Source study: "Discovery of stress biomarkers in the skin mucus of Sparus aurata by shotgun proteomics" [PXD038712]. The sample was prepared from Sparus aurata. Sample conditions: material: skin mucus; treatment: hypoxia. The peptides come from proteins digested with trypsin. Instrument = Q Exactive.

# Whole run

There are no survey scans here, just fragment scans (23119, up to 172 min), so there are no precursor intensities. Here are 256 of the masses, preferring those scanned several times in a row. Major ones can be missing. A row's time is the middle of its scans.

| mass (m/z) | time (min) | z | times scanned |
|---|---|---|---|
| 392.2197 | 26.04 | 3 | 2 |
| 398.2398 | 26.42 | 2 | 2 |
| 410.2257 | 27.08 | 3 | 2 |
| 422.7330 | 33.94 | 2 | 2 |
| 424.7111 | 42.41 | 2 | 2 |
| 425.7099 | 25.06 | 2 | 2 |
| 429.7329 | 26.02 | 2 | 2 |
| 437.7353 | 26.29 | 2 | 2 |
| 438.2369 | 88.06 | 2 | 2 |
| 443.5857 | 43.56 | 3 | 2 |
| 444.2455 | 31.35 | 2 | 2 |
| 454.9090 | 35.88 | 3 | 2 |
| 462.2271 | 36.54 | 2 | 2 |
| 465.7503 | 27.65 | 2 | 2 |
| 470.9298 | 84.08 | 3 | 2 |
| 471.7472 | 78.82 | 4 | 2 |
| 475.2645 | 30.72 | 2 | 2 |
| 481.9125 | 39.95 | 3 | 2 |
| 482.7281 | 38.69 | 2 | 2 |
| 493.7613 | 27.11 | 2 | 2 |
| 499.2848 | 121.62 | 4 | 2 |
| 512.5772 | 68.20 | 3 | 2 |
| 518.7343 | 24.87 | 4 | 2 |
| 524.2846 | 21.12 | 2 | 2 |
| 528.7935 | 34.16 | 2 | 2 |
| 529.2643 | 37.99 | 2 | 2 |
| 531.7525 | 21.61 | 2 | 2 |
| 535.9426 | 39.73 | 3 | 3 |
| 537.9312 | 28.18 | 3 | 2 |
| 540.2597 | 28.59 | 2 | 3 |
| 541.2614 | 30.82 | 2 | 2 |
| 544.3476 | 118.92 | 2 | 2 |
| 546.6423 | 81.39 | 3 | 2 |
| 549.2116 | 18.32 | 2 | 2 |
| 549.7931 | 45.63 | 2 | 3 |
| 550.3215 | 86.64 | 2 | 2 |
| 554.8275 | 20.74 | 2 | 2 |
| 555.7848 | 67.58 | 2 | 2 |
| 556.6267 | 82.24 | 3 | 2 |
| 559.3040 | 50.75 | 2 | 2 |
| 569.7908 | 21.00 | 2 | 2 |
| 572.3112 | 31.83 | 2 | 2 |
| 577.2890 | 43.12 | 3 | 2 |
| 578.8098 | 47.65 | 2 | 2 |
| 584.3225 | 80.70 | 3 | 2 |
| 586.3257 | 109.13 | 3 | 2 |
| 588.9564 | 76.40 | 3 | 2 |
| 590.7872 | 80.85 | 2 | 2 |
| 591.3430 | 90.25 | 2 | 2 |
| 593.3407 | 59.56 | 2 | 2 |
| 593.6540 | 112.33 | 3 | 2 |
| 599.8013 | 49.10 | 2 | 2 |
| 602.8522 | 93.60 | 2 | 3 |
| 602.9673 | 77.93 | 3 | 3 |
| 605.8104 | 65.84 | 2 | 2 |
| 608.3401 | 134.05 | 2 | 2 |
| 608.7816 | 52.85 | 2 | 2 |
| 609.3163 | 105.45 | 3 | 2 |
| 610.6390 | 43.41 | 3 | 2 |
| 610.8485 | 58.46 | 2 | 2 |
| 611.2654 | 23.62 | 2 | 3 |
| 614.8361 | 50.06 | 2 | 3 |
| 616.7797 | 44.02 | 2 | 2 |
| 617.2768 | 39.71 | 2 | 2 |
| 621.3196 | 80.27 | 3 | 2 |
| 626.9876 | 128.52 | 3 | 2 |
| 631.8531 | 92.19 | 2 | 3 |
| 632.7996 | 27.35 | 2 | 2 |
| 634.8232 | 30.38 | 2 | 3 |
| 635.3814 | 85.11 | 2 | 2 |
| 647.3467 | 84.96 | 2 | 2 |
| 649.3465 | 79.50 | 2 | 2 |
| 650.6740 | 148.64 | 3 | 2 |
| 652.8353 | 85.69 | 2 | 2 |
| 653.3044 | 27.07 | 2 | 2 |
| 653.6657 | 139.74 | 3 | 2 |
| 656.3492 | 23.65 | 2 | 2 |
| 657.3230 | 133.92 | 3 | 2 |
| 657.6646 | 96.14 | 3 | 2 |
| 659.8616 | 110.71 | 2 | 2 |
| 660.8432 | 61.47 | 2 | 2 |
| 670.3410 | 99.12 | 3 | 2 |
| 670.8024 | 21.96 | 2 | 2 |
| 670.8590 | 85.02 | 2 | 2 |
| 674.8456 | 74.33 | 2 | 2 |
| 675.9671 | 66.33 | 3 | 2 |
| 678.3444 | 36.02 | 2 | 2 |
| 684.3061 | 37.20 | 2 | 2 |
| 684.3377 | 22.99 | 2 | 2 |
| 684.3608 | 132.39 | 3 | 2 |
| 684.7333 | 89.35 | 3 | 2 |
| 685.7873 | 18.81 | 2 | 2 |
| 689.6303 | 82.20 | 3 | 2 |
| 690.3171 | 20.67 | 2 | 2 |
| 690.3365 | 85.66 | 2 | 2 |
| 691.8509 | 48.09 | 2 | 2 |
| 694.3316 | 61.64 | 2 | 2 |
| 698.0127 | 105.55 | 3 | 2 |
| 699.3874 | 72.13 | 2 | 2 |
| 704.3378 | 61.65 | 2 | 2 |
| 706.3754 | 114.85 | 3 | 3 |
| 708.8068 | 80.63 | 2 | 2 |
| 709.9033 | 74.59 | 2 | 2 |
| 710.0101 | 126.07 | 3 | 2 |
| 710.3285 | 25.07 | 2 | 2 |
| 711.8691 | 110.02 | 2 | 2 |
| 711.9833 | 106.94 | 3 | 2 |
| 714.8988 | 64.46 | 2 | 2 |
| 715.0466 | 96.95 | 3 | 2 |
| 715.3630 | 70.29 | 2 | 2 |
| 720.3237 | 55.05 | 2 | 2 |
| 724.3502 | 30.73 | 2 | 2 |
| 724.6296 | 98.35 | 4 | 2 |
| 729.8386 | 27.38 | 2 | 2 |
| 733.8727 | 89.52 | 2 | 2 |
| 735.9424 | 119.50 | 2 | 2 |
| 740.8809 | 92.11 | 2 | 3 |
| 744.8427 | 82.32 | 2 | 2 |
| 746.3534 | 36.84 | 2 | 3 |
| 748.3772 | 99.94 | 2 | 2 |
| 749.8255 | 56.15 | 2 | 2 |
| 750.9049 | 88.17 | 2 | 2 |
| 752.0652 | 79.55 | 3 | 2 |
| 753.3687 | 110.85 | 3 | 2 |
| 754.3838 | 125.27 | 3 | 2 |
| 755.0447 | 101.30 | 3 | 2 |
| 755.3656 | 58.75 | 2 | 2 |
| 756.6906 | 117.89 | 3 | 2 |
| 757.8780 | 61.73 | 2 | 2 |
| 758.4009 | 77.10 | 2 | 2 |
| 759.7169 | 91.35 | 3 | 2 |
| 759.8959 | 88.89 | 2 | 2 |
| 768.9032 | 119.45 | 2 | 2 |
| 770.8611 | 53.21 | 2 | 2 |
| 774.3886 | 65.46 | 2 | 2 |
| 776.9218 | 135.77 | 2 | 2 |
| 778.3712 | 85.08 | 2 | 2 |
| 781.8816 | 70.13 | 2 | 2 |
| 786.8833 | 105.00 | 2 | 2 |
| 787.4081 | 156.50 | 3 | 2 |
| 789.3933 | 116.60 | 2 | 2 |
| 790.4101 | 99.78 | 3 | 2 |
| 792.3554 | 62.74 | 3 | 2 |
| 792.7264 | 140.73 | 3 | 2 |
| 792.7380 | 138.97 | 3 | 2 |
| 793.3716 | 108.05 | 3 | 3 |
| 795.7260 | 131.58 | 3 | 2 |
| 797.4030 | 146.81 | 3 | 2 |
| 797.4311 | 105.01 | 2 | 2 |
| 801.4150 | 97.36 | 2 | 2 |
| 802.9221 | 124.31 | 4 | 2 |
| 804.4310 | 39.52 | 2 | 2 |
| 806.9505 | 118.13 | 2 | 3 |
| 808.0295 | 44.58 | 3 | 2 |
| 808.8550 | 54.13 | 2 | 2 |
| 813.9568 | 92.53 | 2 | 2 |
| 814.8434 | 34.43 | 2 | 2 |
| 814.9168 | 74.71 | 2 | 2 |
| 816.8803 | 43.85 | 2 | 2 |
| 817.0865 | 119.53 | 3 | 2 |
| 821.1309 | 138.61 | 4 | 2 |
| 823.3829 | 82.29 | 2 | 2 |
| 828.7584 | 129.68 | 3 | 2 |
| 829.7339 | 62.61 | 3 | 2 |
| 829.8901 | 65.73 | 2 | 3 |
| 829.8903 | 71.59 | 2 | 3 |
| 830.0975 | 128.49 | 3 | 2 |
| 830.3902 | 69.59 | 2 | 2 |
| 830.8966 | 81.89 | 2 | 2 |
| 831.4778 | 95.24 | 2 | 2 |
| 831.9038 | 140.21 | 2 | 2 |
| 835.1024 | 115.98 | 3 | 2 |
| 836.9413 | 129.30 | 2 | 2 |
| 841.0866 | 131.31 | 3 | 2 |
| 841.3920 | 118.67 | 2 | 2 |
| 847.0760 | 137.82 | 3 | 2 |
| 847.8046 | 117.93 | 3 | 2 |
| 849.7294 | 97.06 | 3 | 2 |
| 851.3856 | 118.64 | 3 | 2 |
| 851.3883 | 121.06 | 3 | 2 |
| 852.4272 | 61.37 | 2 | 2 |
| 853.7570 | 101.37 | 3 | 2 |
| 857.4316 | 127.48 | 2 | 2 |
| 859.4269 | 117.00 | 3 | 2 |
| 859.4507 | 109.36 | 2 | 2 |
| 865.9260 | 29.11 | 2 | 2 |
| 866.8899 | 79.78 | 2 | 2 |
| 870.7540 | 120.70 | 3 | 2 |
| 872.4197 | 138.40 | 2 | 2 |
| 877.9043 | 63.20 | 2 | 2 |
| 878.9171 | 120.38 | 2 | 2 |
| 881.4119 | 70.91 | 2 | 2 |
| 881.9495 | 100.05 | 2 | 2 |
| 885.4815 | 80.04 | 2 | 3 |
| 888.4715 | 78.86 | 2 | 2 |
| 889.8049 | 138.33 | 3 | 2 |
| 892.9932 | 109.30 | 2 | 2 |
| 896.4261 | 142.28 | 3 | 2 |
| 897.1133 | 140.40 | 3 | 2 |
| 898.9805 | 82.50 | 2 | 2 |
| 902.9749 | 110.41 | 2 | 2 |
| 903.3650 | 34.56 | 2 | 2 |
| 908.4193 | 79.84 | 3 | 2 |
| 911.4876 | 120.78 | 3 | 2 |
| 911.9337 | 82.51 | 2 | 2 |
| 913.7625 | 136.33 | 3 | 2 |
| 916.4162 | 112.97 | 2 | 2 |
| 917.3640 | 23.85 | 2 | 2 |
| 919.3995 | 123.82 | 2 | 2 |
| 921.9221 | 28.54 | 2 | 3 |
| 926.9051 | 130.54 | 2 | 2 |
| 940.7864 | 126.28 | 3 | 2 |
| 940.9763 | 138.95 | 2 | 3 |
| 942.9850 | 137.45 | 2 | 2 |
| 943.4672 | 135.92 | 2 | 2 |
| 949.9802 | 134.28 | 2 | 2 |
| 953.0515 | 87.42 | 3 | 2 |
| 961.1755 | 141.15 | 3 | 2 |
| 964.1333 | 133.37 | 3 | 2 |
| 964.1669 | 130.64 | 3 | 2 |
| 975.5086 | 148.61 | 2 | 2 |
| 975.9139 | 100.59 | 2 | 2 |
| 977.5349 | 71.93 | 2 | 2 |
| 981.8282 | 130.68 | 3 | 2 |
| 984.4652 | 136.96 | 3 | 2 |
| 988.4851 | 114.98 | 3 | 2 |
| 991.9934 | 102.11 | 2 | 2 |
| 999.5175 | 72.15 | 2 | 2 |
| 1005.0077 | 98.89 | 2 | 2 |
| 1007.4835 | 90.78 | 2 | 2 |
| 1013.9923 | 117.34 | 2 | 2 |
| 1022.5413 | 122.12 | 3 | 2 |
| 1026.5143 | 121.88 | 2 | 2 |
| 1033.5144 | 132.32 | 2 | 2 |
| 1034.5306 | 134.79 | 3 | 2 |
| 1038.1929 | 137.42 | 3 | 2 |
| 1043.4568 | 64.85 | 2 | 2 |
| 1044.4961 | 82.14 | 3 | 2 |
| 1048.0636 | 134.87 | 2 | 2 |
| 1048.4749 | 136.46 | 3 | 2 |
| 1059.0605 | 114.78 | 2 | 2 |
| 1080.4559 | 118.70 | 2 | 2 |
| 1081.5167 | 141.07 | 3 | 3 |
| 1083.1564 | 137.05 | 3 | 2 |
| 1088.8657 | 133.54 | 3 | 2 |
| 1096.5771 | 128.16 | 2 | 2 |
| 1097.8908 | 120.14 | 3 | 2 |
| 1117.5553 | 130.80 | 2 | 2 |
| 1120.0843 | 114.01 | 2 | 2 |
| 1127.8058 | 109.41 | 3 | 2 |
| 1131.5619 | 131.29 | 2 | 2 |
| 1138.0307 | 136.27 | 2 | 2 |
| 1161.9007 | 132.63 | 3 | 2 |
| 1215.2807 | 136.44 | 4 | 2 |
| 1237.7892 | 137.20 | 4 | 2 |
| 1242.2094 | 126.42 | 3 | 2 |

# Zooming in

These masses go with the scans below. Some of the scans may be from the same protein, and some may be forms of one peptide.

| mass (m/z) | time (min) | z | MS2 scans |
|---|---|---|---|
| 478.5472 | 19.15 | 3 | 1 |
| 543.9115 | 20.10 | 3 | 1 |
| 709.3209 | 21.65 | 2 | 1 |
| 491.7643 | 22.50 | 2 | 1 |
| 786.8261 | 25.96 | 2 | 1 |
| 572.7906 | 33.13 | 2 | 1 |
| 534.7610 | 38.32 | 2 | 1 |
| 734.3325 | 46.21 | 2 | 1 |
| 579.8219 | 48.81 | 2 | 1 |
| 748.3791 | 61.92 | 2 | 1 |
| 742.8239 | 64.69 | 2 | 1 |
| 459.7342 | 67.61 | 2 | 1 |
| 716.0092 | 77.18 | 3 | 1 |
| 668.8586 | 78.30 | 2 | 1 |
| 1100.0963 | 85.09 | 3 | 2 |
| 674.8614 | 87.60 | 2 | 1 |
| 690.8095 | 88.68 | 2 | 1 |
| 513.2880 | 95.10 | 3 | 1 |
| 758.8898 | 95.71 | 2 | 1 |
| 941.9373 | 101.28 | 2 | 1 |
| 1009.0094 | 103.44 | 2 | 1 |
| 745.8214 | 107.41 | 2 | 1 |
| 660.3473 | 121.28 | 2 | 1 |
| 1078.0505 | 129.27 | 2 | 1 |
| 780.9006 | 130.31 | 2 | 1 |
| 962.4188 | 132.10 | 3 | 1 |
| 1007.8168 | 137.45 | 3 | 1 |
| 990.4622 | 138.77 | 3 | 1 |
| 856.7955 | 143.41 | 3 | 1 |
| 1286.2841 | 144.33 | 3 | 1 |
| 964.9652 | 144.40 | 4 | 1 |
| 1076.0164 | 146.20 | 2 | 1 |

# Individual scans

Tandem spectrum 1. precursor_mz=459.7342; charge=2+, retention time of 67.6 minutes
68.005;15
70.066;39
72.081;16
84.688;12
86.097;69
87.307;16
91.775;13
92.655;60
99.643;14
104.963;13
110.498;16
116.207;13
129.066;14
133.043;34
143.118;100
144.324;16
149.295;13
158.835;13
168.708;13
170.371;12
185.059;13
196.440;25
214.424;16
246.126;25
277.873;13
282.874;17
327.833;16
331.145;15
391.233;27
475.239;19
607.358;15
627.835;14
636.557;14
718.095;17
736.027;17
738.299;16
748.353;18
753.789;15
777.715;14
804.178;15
Possible identities: {"GIC(cam)INWR": "90%"}
Ions assigned: 86.097 is Imm-L/I; 133.043 is Imm-C(cam); 143.118 is a2; 331.145 is b3; 475.239 is y3; 748.353 is y5

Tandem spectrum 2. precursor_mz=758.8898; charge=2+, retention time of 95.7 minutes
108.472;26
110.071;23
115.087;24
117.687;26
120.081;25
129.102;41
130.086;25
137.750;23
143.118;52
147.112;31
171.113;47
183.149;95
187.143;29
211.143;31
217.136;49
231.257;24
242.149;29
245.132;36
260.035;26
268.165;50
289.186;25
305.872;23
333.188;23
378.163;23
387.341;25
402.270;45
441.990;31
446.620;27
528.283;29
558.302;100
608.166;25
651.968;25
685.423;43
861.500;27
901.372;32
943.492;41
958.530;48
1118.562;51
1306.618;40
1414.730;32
Possible identities: {"PLGMC(cam)C(cam)ISPVLAAK": "99%"}
Ions assigned: 129.102 is y1-H2O; 130.086 is y1-NH3; 147.112 is y1; 183.149 is a2; 211.143 is b2; 268.165 is b3; 289.186 is y3; 402.270 is y4; 685.423 is y7; 901.372 is b8-H2O; 958.530 is y9; 1118.562 is y10; 1306.618 is y12

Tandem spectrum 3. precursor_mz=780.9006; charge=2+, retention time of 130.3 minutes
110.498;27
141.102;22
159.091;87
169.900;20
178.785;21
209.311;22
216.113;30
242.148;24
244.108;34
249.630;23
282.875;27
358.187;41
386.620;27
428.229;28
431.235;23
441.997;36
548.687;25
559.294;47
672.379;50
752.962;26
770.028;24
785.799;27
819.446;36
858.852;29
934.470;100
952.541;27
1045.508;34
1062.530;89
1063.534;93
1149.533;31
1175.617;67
Possible identities: {"AAGWLQDFLQQQR": "99%"}
Ions assigned: 159.091 is Imm-W; 216.113 is int(GW-CO); 242.148 is int(LQ); 244.108 is int(GW); 428.229 is int(WLQ); 431.235 is y3; 559.294 is y4; 672.379 is y5; 819.446 is y6; 934.470 is y7; 1045.508 is y8-NH3; 1062.530 is y8; 1063.534 is y8 iso1; 1175.617 is y9

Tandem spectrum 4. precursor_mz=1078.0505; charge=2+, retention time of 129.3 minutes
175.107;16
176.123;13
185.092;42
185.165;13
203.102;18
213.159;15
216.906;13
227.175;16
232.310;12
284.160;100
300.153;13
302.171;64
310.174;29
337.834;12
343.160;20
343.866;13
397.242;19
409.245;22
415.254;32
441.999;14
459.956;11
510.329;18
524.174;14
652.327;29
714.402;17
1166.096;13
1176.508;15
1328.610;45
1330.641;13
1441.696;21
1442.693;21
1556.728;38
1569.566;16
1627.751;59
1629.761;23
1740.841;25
Possible identities: {"TTVLLADINDFNSVNEVYK": "99%"}
Ions assigned: 175.107 is a2; 185.092 is b2-H2O; 185.165 is int(VL-CO); 203.102 is b2; 213.159 is int(VL); 227.175 is int(LL); 284.160 is b3-H2O; 300.153 is int(LAD); 302.171 is b3; 310.174 is y2; 343.160 is int(DIN); 397.242 is b4-H2O; 409.245 is y3; 415.254 is b4; 510.329 is b5-H2O; 652.327 is y5; 714.402 is b7; 1328.610 is y11; 1441.696 is y12; 1442.693 is y12 iso1; 1556.728 is y13; 1627.751 is y14; 1740.841 is y15

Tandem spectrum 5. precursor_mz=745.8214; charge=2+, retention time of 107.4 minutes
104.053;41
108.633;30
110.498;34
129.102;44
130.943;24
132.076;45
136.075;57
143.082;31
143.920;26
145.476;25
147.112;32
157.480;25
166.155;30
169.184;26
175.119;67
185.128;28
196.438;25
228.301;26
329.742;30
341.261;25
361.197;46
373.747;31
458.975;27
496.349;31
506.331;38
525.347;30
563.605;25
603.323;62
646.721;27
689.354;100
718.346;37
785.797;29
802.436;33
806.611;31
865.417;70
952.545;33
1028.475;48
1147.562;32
Possible identities: {"STNC(cam)YFDIEWR": "99%"}
Ions assigned: 136.075 is Imm-Y; 175.119 is y1; 361.197 is y2; 603.323 is y4; 718.346 is y5; 865.417 is y6; 1028.475 is y7

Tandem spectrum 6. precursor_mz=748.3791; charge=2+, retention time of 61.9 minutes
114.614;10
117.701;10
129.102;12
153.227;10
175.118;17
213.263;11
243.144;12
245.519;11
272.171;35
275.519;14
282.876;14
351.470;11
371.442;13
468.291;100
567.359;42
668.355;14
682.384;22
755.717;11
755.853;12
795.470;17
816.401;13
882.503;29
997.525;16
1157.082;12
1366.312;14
Possible identities: {"VGGGGGGGDSLDVPVPR": "99%"}
Ions assigned: 129.102 is a2; 175.118 is y1; 272.171 is y2; 468.291 is y4; 567.359 is y5; 682.384 is y6; 795.470 is y7; 882.503 is y8; 997.525 is y9

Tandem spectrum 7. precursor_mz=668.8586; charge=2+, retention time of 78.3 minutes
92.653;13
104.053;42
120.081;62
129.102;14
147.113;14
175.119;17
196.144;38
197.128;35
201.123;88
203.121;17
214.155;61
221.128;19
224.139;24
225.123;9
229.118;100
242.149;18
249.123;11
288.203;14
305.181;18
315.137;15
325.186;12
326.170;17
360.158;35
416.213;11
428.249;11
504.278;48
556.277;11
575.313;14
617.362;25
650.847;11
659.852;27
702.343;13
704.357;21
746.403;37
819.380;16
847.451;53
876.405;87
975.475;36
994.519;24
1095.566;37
Possible identities: {"QLTFTEIAQSAK": "99%"}
Ions assigned: 120.081 is Imm-F; 129.102 is y1-H2O; 147.113 is y1; 201.123 is y2-NH3; 214.155 is a2; 221.128 is int(TF-CO); 224.139 is b2-H2O; 225.123 is b2-NH3; 242.149 is b2; 249.123 is int(TF); 305.181 is y3; 325.186 is b3-H2O; 326.170 is b3-NH3; 416.213 is y4-NH3; 504.278 is y5; 617.362 is y6; 659.852 is prec-H2O++; 702.343 is b6-H2O; 746.403 is y7; 847.451 is y8; 994.519 is y9; 1095.566 is y10
Probable co-eluting peptide: DLMVGDEASELR, charge 2, m/z 667.82; its peaks: 175.119 is y1; 229.118 is b2; 288.203 is y2; 360.158 is b3; 575.313 is y5; 704.357 is y6; 819.380 is y7; 876.405 is y8; 975.475 is y9

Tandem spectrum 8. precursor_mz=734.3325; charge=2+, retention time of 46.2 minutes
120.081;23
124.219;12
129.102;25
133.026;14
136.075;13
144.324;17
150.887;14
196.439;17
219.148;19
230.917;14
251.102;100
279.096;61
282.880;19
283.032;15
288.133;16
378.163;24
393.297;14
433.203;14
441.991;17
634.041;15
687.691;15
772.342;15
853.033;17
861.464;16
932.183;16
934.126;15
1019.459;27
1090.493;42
Possible identities: {"DYVATEQLDGDNK": "90%"}
Ions assigned: 129.102 is y1-H2O; 136.075 is Imm-Y; 251.102 is a2; 279.096 is b2; 378.163 is b3; 433.203 is y4; 772.342 is y7-NH3; 1019.459 is y9; 1090.493 is y10

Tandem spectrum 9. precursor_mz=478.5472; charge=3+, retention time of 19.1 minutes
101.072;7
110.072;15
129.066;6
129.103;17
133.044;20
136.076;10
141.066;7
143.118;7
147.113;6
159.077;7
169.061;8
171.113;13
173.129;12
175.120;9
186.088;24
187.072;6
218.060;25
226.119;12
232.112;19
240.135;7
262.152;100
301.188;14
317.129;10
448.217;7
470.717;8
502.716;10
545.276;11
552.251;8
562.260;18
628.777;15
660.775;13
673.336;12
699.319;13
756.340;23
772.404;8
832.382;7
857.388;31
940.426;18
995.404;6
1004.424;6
Possible identities: {"IGC(cam)VM(ox)TGHNADSR": "99%"}
Ions assigned: 110.072 is Imm-H; 133.044 is Imm-C(cam); 141.066 is int(TG-H2O); 143.118 is a2; 159.077 is int(TG); 171.113 is b2; 175.120 is y1; 186.088 is int(NA); 187.072 is int(AD); 218.060 is int(GC(cam)); 262.152 is y2; 317.129 is int(GC(cam)V); 448.217 is y4; 470.717 is y9-CH4SO++; 502.716 is y9++; 552.251 is y10++; 562.260 is y5; 628.777 is y12-CH4SO++; 660.775 is y12++; 699.319 is y6; 756.340 is y7; 857.388 is y8; 940.426 is y9-CH4SO; 1004.424 is y9

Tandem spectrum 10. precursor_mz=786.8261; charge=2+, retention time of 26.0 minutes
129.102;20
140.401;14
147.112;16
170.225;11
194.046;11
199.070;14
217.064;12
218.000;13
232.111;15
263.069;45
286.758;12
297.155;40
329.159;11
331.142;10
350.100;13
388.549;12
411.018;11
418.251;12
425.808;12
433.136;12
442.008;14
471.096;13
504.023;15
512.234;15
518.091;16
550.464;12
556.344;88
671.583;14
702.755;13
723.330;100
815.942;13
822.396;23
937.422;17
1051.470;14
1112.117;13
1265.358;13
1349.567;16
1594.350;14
Possible identities: {"M(ox)DSTANDVPNDSYK": "99%"}
Ions assigned: 129.102 is y1-H2O; 147.112 is y1; 199.070 is b2-CH4SO; 263.069 is b2; 350.100 is b3; 433.136 is b4-H2O; 512.234 is y4; 723.330 is y6; 822.396 is y7; 937.422 is y8; 1051.470 is y9

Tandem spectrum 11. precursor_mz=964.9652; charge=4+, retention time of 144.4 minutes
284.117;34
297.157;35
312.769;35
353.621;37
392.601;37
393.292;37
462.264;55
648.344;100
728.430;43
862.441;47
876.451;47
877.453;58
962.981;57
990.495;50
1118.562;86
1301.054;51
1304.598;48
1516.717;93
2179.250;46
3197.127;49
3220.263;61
Possible identities: {"SNGLGPVMSGNTAYPVINC(cam)PPLTPDWGAQDVWSSLR": "60%"}
Ions assigned: 462.264 is y4; 648.344 is y5; 862.441 is y7; 962.981 is y17++; 990.495 is y8; 1118.562 is y10; 1516.717 is y13

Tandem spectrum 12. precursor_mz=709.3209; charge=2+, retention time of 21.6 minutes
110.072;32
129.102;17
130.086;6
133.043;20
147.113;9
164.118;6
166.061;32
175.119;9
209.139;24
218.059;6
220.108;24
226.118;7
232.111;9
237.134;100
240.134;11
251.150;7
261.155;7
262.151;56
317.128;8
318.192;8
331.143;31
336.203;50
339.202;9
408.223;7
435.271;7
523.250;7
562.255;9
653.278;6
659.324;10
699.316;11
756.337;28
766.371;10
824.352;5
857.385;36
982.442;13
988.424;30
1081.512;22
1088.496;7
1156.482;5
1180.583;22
Against scan 9, the neutral mass is about 15.99 Da lighter. Recurring here: that scan's y1, y2, y5, y6, y7 and y8. Moved by the same mass: scan 9's y9 to 988.424.
Possible identities: {"IGC(cam)VMTGHNADSR": "99%"}
Ions assigned: 110.072 is Imm-H; 133.043 is Imm-C(cam); 175.119 is y1; 262.151 is y2; 317.128 is int(GC(cam)V); 331.143 is b3; 562.255 is y5; 699.316 is y6; 756.337 is y7; 857.385 is y8; 988.424 is y9; 1156.482 is b11
Probable co-eluting peptide: VHVVTDKDDFNK, charge 2, m/z 708.86; its peaks: 147.113 is y1; 237.134 is b2; 261.155 is y2; 336.203 is b3; 408.223 is y3; 435.271 is b4; 523.250 is y4; 766.371 is y6; 982.442 is y8; 1081.512 is y9; 1180.583 is y10

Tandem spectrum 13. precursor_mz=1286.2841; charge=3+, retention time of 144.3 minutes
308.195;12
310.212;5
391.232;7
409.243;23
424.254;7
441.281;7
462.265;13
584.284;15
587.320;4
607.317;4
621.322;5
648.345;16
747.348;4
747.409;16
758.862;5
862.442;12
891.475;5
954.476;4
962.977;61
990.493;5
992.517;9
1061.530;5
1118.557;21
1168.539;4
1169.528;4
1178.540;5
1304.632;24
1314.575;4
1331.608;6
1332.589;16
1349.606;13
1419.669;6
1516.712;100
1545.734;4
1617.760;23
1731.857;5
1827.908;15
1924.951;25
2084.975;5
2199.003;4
Possible identities: {"SNGLGPVMSGNTAYPVINC(cam)PPLTPDWGAQDVWSSLR": "90%"}
Ions assigned: 308.195 is int(PPL); 310.212 is int(PVI); 409.243 is int(PPLT); 424.254 is int(PVIN); 462.265 is y4; 584.284 is int(PVINC(cam)); 607.317 is b7-H2O; 621.322 is int(PPLTPD); 648.345 is y5; 747.409 is y6; 758.862 is y13++; 862.442 is y7; 954.476 is y17-NH3++; 962.977 is y17++; 990.493 is y8; 1061.530 is y9; 1118.557 is y10; 1168.539 is b13-H2O; 1169.528 is b13-NH3; 1304.632 is y11; 1331.608 is b14-H2O; 1332.589 is b14-NH3; 1349.606 is b14; 1419.669 is y12; 1516.712 is y13; 1545.734 is b16; 1617.760 is y14; 1827.908 is y16; 1924.951 is y17; 2084.975 is y18; 2199.003 is y19

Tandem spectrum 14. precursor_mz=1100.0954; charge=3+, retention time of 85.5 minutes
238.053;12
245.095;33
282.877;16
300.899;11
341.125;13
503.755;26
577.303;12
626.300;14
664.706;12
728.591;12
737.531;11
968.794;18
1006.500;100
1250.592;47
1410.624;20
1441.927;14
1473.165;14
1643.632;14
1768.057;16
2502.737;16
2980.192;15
Possible identities: {"TDGC(cam)C(cam)STQSC(cam)EC(cam)NTNLC(cam)PM(ox)PPTC(cam)SLGFK": "60%"}
Ions assigned: 245.095 is int(PM(ox)); 503.755 is y9++; 1006.500 is y9; 1250.592 is y11; 1410.624 is y12

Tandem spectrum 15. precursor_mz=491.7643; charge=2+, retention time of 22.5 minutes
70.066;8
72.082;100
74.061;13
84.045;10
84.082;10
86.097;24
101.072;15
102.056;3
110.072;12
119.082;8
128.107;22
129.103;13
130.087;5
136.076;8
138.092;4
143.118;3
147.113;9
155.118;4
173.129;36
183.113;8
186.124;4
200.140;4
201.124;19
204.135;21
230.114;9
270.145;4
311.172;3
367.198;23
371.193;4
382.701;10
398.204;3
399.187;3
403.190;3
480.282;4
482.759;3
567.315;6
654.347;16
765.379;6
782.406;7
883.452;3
Possible identities: {"VTQSSLYGK": "99%"}
Ions assigned: 72.082 is Imm-V; 74.061 is Imm-T; 84.045 is Imm-Q-NH3; 84.082 is Imm-K-NH3; 86.097 is Imm-L/I; 101.072 is Imm-Q; 129.103 is y1-H2O; 130.087 is y1-NH3; 136.076 is Imm-Y; 147.113 is y1; 173.129 is a2; 183.113 is b2-H2O; 186.124 is y2-H2O; 201.124 is b2; 204.135 is y2; 230.114 is int(TQ); 311.172 is b3-H2O; 367.198 is y3; 382.701 is y7-H2O++; 398.204 is b4-H2O; 399.187 is b4-NH3; 480.282 is y4; 482.759 is prec-H2O++; 567.315 is y5; 654.347 is y6; 765.379 is y7-NH3; 782.406 is y7; 883.452 is y8

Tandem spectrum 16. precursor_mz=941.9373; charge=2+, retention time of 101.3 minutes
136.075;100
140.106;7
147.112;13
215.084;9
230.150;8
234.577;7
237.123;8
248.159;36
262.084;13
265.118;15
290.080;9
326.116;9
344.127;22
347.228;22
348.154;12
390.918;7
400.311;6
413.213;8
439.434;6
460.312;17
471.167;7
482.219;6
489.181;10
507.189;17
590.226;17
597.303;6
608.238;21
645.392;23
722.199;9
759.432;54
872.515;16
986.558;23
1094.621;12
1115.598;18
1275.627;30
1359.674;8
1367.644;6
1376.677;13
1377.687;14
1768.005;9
Possible identities: {"C(pyrocam)VTYTC(cam)ENINGQLVTK": "70%"}
Ions assigned: 136.075 is Imm-Y; 147.112 is y1; 215.084 is a2; 230.150 is y2-H2O; 237.123 is int(TY-CO); 248.159 is y2; 262.084 is int(TC(cam)); 265.118 is int(TY); 290.080 is int(C(cam)E); 326.116 is b3-H2O; 344.127 is b3; 347.228 is y3; 413.213 is int(INGQ); 460.312 is y4; 489.181 is b4-H2O; 507.189 is b4; 590.226 is b5-H2O; 608.238 is b5; 645.392 is y6; 759.432 is y7; 872.515 is y8; 986.558 is y9; 1115.598 is y10; 1275.627 is y11; 1376.677 is y12; 1377.687 is y12 iso1

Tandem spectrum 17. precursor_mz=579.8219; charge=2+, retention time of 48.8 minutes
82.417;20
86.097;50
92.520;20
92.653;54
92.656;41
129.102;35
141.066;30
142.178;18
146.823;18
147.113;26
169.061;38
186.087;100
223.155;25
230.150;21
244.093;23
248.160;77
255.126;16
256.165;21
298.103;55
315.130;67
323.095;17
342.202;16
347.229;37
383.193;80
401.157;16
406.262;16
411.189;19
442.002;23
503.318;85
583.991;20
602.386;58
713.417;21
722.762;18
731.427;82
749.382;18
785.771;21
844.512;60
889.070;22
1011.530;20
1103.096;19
Possible identities: {"ANELEVGVVTK": "99%"}
Ions assigned: 86.097 is Imm-L/I; 129.102 is y1-H2O; 147.113 is y1; 169.061 is b2-NH3; 186.087 is b2; 230.150 is y2-H2O; 244.093 is int(NE); 248.160 is y2; 256.165 is int(VGV); 298.103 is b3-NH3; 315.130 is b3; 342.202 is int(LEV); 347.229 is y3; 411.189 is b4-NH3; 503.318 is y5; 602.386 is y6; 713.417 is y7-H2O; 731.427 is y7; 844.512 is y8

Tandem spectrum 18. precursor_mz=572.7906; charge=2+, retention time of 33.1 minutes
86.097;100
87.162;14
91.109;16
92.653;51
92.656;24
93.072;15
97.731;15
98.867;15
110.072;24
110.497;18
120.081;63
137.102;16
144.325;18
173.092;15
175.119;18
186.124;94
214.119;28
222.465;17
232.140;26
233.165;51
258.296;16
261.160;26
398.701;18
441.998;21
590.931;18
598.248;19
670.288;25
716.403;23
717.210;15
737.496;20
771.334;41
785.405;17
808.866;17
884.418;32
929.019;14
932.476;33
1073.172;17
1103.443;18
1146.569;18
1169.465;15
Possible identities: {"FIITAHDDGR": "99%"}
Ions assigned: 86.097 is Imm-L/I; 110.072 is Imm-H; 120.081 is Imm-F; 175.119 is y1; 232.140 is y2; 233.165 is a2; 261.160 is b2; 670.288 is y6; 771.334 is y7; 884.418 is y8

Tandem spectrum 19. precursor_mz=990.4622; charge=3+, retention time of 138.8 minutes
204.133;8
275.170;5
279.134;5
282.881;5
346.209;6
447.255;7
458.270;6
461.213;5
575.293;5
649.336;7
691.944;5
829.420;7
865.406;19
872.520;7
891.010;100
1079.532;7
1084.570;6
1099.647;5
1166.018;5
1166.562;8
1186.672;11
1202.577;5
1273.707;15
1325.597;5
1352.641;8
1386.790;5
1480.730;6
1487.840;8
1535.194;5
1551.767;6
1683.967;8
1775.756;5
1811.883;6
Possible identities: {"AFQNLSSVFTSSGYQGESTLTDAMTAAGK": "90%"}
Ions assigned: 204.133 is y2; 275.170 is y3; 346.209 is y4; 447.255 is y5; 461.213 is b4; 649.336 is y7; 829.420 is b8-H2O; 865.406 is y9; 1079.532 is y11; 1166.562 is y12; 1352.641 is y14

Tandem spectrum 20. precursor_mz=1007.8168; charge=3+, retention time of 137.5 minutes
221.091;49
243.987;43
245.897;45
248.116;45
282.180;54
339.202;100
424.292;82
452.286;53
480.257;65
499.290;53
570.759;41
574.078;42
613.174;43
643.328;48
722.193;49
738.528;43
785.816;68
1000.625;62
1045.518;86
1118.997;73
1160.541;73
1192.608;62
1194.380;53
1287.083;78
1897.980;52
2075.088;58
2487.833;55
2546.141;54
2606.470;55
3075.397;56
Possible identities: {"VAPALGLYGANTM(ox)EQTEVDHWLEFSAR": "60%"}
Ions assigned: 282.180 is int(PAL); 339.202 is b4; 424.292 is a5; 452.286 is b5; 480.257 is y4; 1045.518 is y8; 1118.997 is y19++; 1160.541 is y9

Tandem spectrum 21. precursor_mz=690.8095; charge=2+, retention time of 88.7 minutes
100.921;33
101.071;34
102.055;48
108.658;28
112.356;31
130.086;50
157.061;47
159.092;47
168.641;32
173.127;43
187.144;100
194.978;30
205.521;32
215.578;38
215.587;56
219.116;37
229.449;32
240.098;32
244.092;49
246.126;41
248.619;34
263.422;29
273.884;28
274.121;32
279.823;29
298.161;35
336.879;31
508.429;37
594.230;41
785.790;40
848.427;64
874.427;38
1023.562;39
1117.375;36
Possible identities: {"TNSM(ox)GSSGLGSPNR": "60%"}
Ions assigned: 594.230 is b6; 874.427 is y9

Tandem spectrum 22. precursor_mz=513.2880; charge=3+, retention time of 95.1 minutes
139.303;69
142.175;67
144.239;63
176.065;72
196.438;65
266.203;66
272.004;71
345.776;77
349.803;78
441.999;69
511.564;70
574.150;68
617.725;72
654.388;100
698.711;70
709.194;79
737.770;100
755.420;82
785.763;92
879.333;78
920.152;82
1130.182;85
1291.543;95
Possible identities: {"VRGIVEESVTGVHR": "60%"}
Ions assigned: 654.388 is b6; 755.420 is y7

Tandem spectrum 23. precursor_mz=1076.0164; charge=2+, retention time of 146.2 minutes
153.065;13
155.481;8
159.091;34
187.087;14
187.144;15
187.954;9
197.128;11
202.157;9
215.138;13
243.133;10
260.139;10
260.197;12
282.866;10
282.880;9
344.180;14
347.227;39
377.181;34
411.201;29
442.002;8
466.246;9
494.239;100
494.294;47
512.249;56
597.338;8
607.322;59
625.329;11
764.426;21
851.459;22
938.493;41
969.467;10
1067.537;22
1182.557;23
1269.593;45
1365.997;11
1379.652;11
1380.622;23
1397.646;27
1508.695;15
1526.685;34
Possible identities: {"(pyro)-QIWTLEQSDESSGNVFSLK": "99%"}
Ions assigned: 159.091 is Imm-W; 187.144 is int(TL-CO); 197.128 is a2; 215.138 is int(TL); 243.133 is int(LE); 260.197 is y2; 344.180 is int(TLE); 347.227 is y3; 411.201 is b3; 494.239 is b4-H2O; 494.294 is y4; 512.249 is b4; 597.338 is a5; 607.322 is b5-H2O; 625.329 is b5; 764.426 is y7; 851.459 is y8; 938.493 is y9; 969.467 is b8; 1067.537 is y10; 1182.557 is y11; 1269.593 is y12; 1379.652 is y13-H2O; 1380.622 is y13-NH3; 1397.646 is y13; 1508.695 is y14-H2O; 1526.685 is y14

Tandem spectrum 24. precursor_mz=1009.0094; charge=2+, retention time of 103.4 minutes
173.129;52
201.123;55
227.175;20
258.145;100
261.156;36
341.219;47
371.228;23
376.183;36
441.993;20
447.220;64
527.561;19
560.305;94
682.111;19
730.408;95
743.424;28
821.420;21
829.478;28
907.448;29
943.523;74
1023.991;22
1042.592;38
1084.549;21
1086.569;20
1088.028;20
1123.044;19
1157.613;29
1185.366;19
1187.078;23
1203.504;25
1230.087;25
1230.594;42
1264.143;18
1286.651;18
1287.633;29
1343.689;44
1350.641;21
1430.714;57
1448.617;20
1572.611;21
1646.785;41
Possible identities: {"SLGLSESGEDVNVGILADGGK": "99%"}
Ions assigned: 173.129 is a2; 201.123 is b2; 227.175 is int(IL); 258.145 is b3; 261.156 is y3; 371.228 is b4; 376.183 is y4; 447.220 is y5; 560.305 is y6; 730.408 is y8; 829.478 is y9; 943.523 is y10; 1042.592 is y11; 1157.613 is y12; 1286.651 is y13; 1343.689 is y14; 1430.714 is y15; 1646.785 is y17

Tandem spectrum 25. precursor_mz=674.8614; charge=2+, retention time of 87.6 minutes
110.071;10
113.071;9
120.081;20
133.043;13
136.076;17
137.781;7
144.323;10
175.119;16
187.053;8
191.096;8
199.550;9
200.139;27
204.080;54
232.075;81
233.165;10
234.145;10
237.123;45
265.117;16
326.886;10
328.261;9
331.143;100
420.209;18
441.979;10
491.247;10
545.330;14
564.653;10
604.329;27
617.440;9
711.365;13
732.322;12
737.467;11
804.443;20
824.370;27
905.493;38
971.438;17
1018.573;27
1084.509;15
Possible identities: {"C(cam)AVITSILAGESK": "99%"}
Ions assigned: 133.043 is a1; 204.080 is a2; 232.075 is b2; 234.145 is y2; 331.143 is b3; 420.209 is y4; 491.247 is y5; 604.329 is y6; 804.443 is y8; 905.493 is y9; 1018.573 is y10

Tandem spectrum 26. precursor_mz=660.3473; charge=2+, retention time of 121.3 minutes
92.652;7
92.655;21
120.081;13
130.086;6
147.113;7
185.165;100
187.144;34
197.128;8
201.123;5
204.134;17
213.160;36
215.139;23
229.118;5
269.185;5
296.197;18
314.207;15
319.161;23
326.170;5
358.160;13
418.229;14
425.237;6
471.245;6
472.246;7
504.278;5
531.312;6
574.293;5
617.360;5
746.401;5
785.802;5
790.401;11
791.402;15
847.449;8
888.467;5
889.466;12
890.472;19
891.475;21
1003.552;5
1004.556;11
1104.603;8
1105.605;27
Compared with scan 7, the neutral mass is about 17.02 Da lighter. Recurring here: scan 7's y1, y5, y6, y7 and y8.
Possible identities: {"(pyro)-QLTFTEIAQSAK": "90%"}
Ions assigned: 120.081 is Imm-F; 130.086 is y1-NH3; 147.113 is y1; 197.128 is a2; 201.123 is y2-NH3; 326.170 is b3; 504.278 is y5; 617.360 is y6; 746.401 is y7; 847.449 is y8

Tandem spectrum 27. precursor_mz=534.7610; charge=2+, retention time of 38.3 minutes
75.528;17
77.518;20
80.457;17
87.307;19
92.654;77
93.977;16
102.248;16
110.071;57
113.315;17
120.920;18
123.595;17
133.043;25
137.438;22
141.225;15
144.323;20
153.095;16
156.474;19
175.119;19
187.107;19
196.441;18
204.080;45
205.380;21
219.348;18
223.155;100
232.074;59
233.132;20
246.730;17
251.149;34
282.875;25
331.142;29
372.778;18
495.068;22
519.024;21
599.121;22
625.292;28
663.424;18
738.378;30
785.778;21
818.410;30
Possible identities: {"C(cam)AVISYAER": "99%"}
Ions assigned: 133.043 is a1; 175.119 is y1; 204.080 is a2; 232.074 is b2; 331.142 is b3; 625.292 is y5; 738.378 is y6

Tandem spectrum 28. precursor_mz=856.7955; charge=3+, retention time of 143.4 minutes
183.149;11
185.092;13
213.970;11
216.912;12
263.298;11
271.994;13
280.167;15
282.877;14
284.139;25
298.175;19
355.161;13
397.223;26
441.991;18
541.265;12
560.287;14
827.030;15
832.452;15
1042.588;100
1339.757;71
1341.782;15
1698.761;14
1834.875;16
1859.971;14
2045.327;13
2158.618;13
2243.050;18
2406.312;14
Possible identities: {"PWLYPEQTTLPSIPLSELSIQR": "90%"}
Ions assigned: 185.092 is int(PS); 280.167 is int(LPS-H2O); 284.139 is b2; 298.175 is int(LPS); 355.161 is int(PEQ); 397.223 is b3; 560.287 is b4; 832.452 is y7; 1042.588 is y9; 1339.757 is y12

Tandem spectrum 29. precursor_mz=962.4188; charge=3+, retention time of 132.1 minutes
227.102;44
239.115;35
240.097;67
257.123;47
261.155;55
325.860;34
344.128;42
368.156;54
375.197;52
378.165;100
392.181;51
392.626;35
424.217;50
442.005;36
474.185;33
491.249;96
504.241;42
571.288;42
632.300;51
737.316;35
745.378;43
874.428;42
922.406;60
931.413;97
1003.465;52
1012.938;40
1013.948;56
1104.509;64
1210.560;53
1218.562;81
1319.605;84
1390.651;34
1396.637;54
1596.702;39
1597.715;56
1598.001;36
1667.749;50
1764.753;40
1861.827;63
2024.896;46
Possible identities: {"QQQSNSSTPEMAAEWHMLEEFYNK": "90%"}
Ions assigned: 239.115 is b2-H2O; 240.097 is b2-NH3; 257.123 is b2; 261.155 is y2; 368.156 is b3-NH3; 424.217 is y3; 571.288 is y4; 1012.938 is y16++; 1210.560 is y9; 1396.637 is y10; 1596.702 is y12; 1597.715 is y12 iso1; 1667.749 is y13; 2024.896 is y16

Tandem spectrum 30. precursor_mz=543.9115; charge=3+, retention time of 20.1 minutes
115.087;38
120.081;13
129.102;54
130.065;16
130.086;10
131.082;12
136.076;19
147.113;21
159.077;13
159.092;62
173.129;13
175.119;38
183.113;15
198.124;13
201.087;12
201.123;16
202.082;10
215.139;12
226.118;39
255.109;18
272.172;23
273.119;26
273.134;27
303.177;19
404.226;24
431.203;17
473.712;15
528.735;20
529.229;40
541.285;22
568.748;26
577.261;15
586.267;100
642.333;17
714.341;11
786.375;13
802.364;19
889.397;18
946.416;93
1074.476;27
Possible identities: {"ASNWPQGSC(cam)THTQR": "99%"}
Ions assigned: 131.082 is a2; 159.077 is b2; 159.092 is Imm-W; 175.119 is y1; 198.124 is int(PQ-CO); 202.082 is int(SN); 226.118 is int(PQ); 255.109 is b3-H2O; 273.119 is b3; 303.177 is y2; 404.226 is y3; 473.712 is y8++; 528.735 is y9-H2O++; 529.229 is y9-NH3++; 541.285 is y4; 577.261 is y10-H2O++; 586.267 is y10++; 642.333 is y5; 802.364 is y6; 889.397 is y7; 946.416 is y8; 1074.476 is y9

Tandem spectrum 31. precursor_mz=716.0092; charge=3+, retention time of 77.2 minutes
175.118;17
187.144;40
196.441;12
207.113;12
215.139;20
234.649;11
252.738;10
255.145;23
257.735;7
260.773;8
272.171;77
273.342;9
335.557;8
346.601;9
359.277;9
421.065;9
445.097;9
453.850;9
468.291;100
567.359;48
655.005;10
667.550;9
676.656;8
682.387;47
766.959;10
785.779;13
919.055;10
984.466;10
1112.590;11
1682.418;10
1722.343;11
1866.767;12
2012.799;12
Possible identities: {"GEYGSRVGGGGGGGDSLDVPVPR as its M+1 isotope": "60%"}
Ions assigned: 175.118 is y1; 234.649 is y4++; 255.145 is y2-NH3; 272.171 is y2; 468.291 is y4; 567.359 is y5; 682.387 is y6

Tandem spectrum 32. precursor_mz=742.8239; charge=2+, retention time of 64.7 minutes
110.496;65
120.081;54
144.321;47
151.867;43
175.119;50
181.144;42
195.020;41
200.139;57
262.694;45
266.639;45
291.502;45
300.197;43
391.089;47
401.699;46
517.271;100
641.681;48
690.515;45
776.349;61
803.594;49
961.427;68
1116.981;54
Possible identities: no confident match

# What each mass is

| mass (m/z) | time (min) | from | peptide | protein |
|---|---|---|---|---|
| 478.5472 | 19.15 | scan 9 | IGC(cam)VM(ox)TGHNADSR | Proteasome subunit alpha type (A0A671UPK0) |
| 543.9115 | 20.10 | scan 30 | ASNWPQGSC(cam)THTQR | F5/8 type C domain-containing protein (A0A671TNG7) |
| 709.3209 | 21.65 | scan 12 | IGC(cam)VMTGHNADSR | Proteasome subunit alpha type (A0A671UPK0) |
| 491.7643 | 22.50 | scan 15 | VTQSSLYGK | F5/8 type C domain-containing protein (A0A671TNG7) |
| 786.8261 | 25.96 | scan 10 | M(ox)DSTANDVPNDSYK | PDIA4 |
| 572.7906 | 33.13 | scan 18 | FIITAHDDGR | FSCN1 |
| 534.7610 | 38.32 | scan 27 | C(cam)AVISYAER | F5/8 type C domain-containing protein (A0A671TNG7) |
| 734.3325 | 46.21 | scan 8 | DYVATEQLDGDNK | USP7 |
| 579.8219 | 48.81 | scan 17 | ANELEVGVVTK | Proteasome subunit alpha type (A0A671UPK0) |
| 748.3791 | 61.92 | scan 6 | VGGGGGGGDSLDVPVPR | FUBP1 |
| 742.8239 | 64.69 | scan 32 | unknown | - |
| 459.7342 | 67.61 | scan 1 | GIC(cam)INWR | Uncharacterized protein (A0A671UBK6) |
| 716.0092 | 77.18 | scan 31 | GEYGSRVGGGGGGGDSLDVPVPR as its M+1 isotope (uncertain) | FUBP1, if the peptide is right |
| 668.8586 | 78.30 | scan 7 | QLTFTEIAQSAK | PSMD13 |
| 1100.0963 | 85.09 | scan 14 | TDGC(cam)C(cam)STQSC(cam)EC(cam)NTNLC(cam)PM(ox)PPTC(cam)SLGFK (uncertain) | Uncharacterized protein (A0A671UBK6), if the peptide is right |
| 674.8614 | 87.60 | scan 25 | C(cam)AVITSILAGESK | F5/8 type C domain-containing protein (A0A671TNG7) |
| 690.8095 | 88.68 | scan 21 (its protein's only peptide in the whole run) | TNSM(ox)GSSGLGSPNR (uncertain) | CNOT2, if the peptide is right (rests on one peptide) |
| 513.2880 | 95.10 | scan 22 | VRGIVEESVTGVHR (uncertain) | a variant or close relative of AHCYL2, if the peptide is right |
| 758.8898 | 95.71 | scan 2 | PLGMC(cam)C(cam)ISPVLAAK | si:ch211-153b23.5 |
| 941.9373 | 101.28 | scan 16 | C(pyrocam)VTYTC(cam)ENINGQLVTK (uncertain) | Uncharacterized protein (A0A671UBK6), if the peptide is right |
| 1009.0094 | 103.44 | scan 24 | SLGLSESGEDVNVGILADGGK | PDIA4 |
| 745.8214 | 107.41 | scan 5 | STNC(cam)YFDIEWR | FSCN1 |
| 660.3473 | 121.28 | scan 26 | (pyro)-QLTFTEIAQSAK | PSMD13 |
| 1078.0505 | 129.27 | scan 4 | TTVLLADINDFNSVNEVYK | RIDA |
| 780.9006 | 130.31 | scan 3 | AAGWLQDFLQQQR | cpdp |
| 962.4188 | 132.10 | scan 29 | QQQSNSSTPEMAAEWHMLEEFYNK | PSMD13 |
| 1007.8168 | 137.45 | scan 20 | VAPALGLYGANTM(ox)EQTEVDHWLEFSAR (uncertain) | EPRS1, if the peptide is right |
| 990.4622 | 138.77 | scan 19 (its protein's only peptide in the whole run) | AFQNLSSVFTSSGYQGESTLTDAMTAAGK | SNX9 (rests on one peptide) |
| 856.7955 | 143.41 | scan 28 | PWLYPEQTTLPSIPLSELSIQR | STARD10 |
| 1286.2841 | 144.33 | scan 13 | SNGLGPVMSGNTAYPVINC(cam)PPLTPDWGAQDVWSSLR | PAICS |
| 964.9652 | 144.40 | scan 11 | SNGLGPVMSGNTAYPVINC(cam)PPLTPDWGAQDVWSSLR (uncertain) | PAICS, if the peptide is right |
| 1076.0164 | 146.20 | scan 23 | (pyro)-QIWTLEQSDESSGNVFSLK | FSCN1 |

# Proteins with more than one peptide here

- Scans 5, 18 and 23: 3 peptides of Fascin (FSCN1, A0A671WDE7). These scans cover residues 48-66, 94-103 and 333-343 of its 497 residues.
- Scans 7, 26 and 29: 2 peptides of 26S proteasome non-ATPase regulatory subunit 13 (PSMD13, A0A671WLZ0). These scans cover residues 26-49 and 308-319 of its 394 residues.
- Scans 9, 12 and 17: 2 peptides of Proteasome subunit alpha type (LOC115597562, A0A671UPK0). These scans cover residues 76-88 and 212-222 of its 246 residues.
- Scans 10 and 24: 2 peptides of Protein disulfide-isomerase A4 (PDIA4, A0A671WKI0). These scans cover residues 459-479 and 578-591 of its 640 residues.
- Scans 15, 25, 27 and 30: 4 peptides of F5/8 type C domain-containing protein (A0A671TNG7). These scans cover residues 31-39, 117-125, 200-213 and 266-278 of its 323 residues.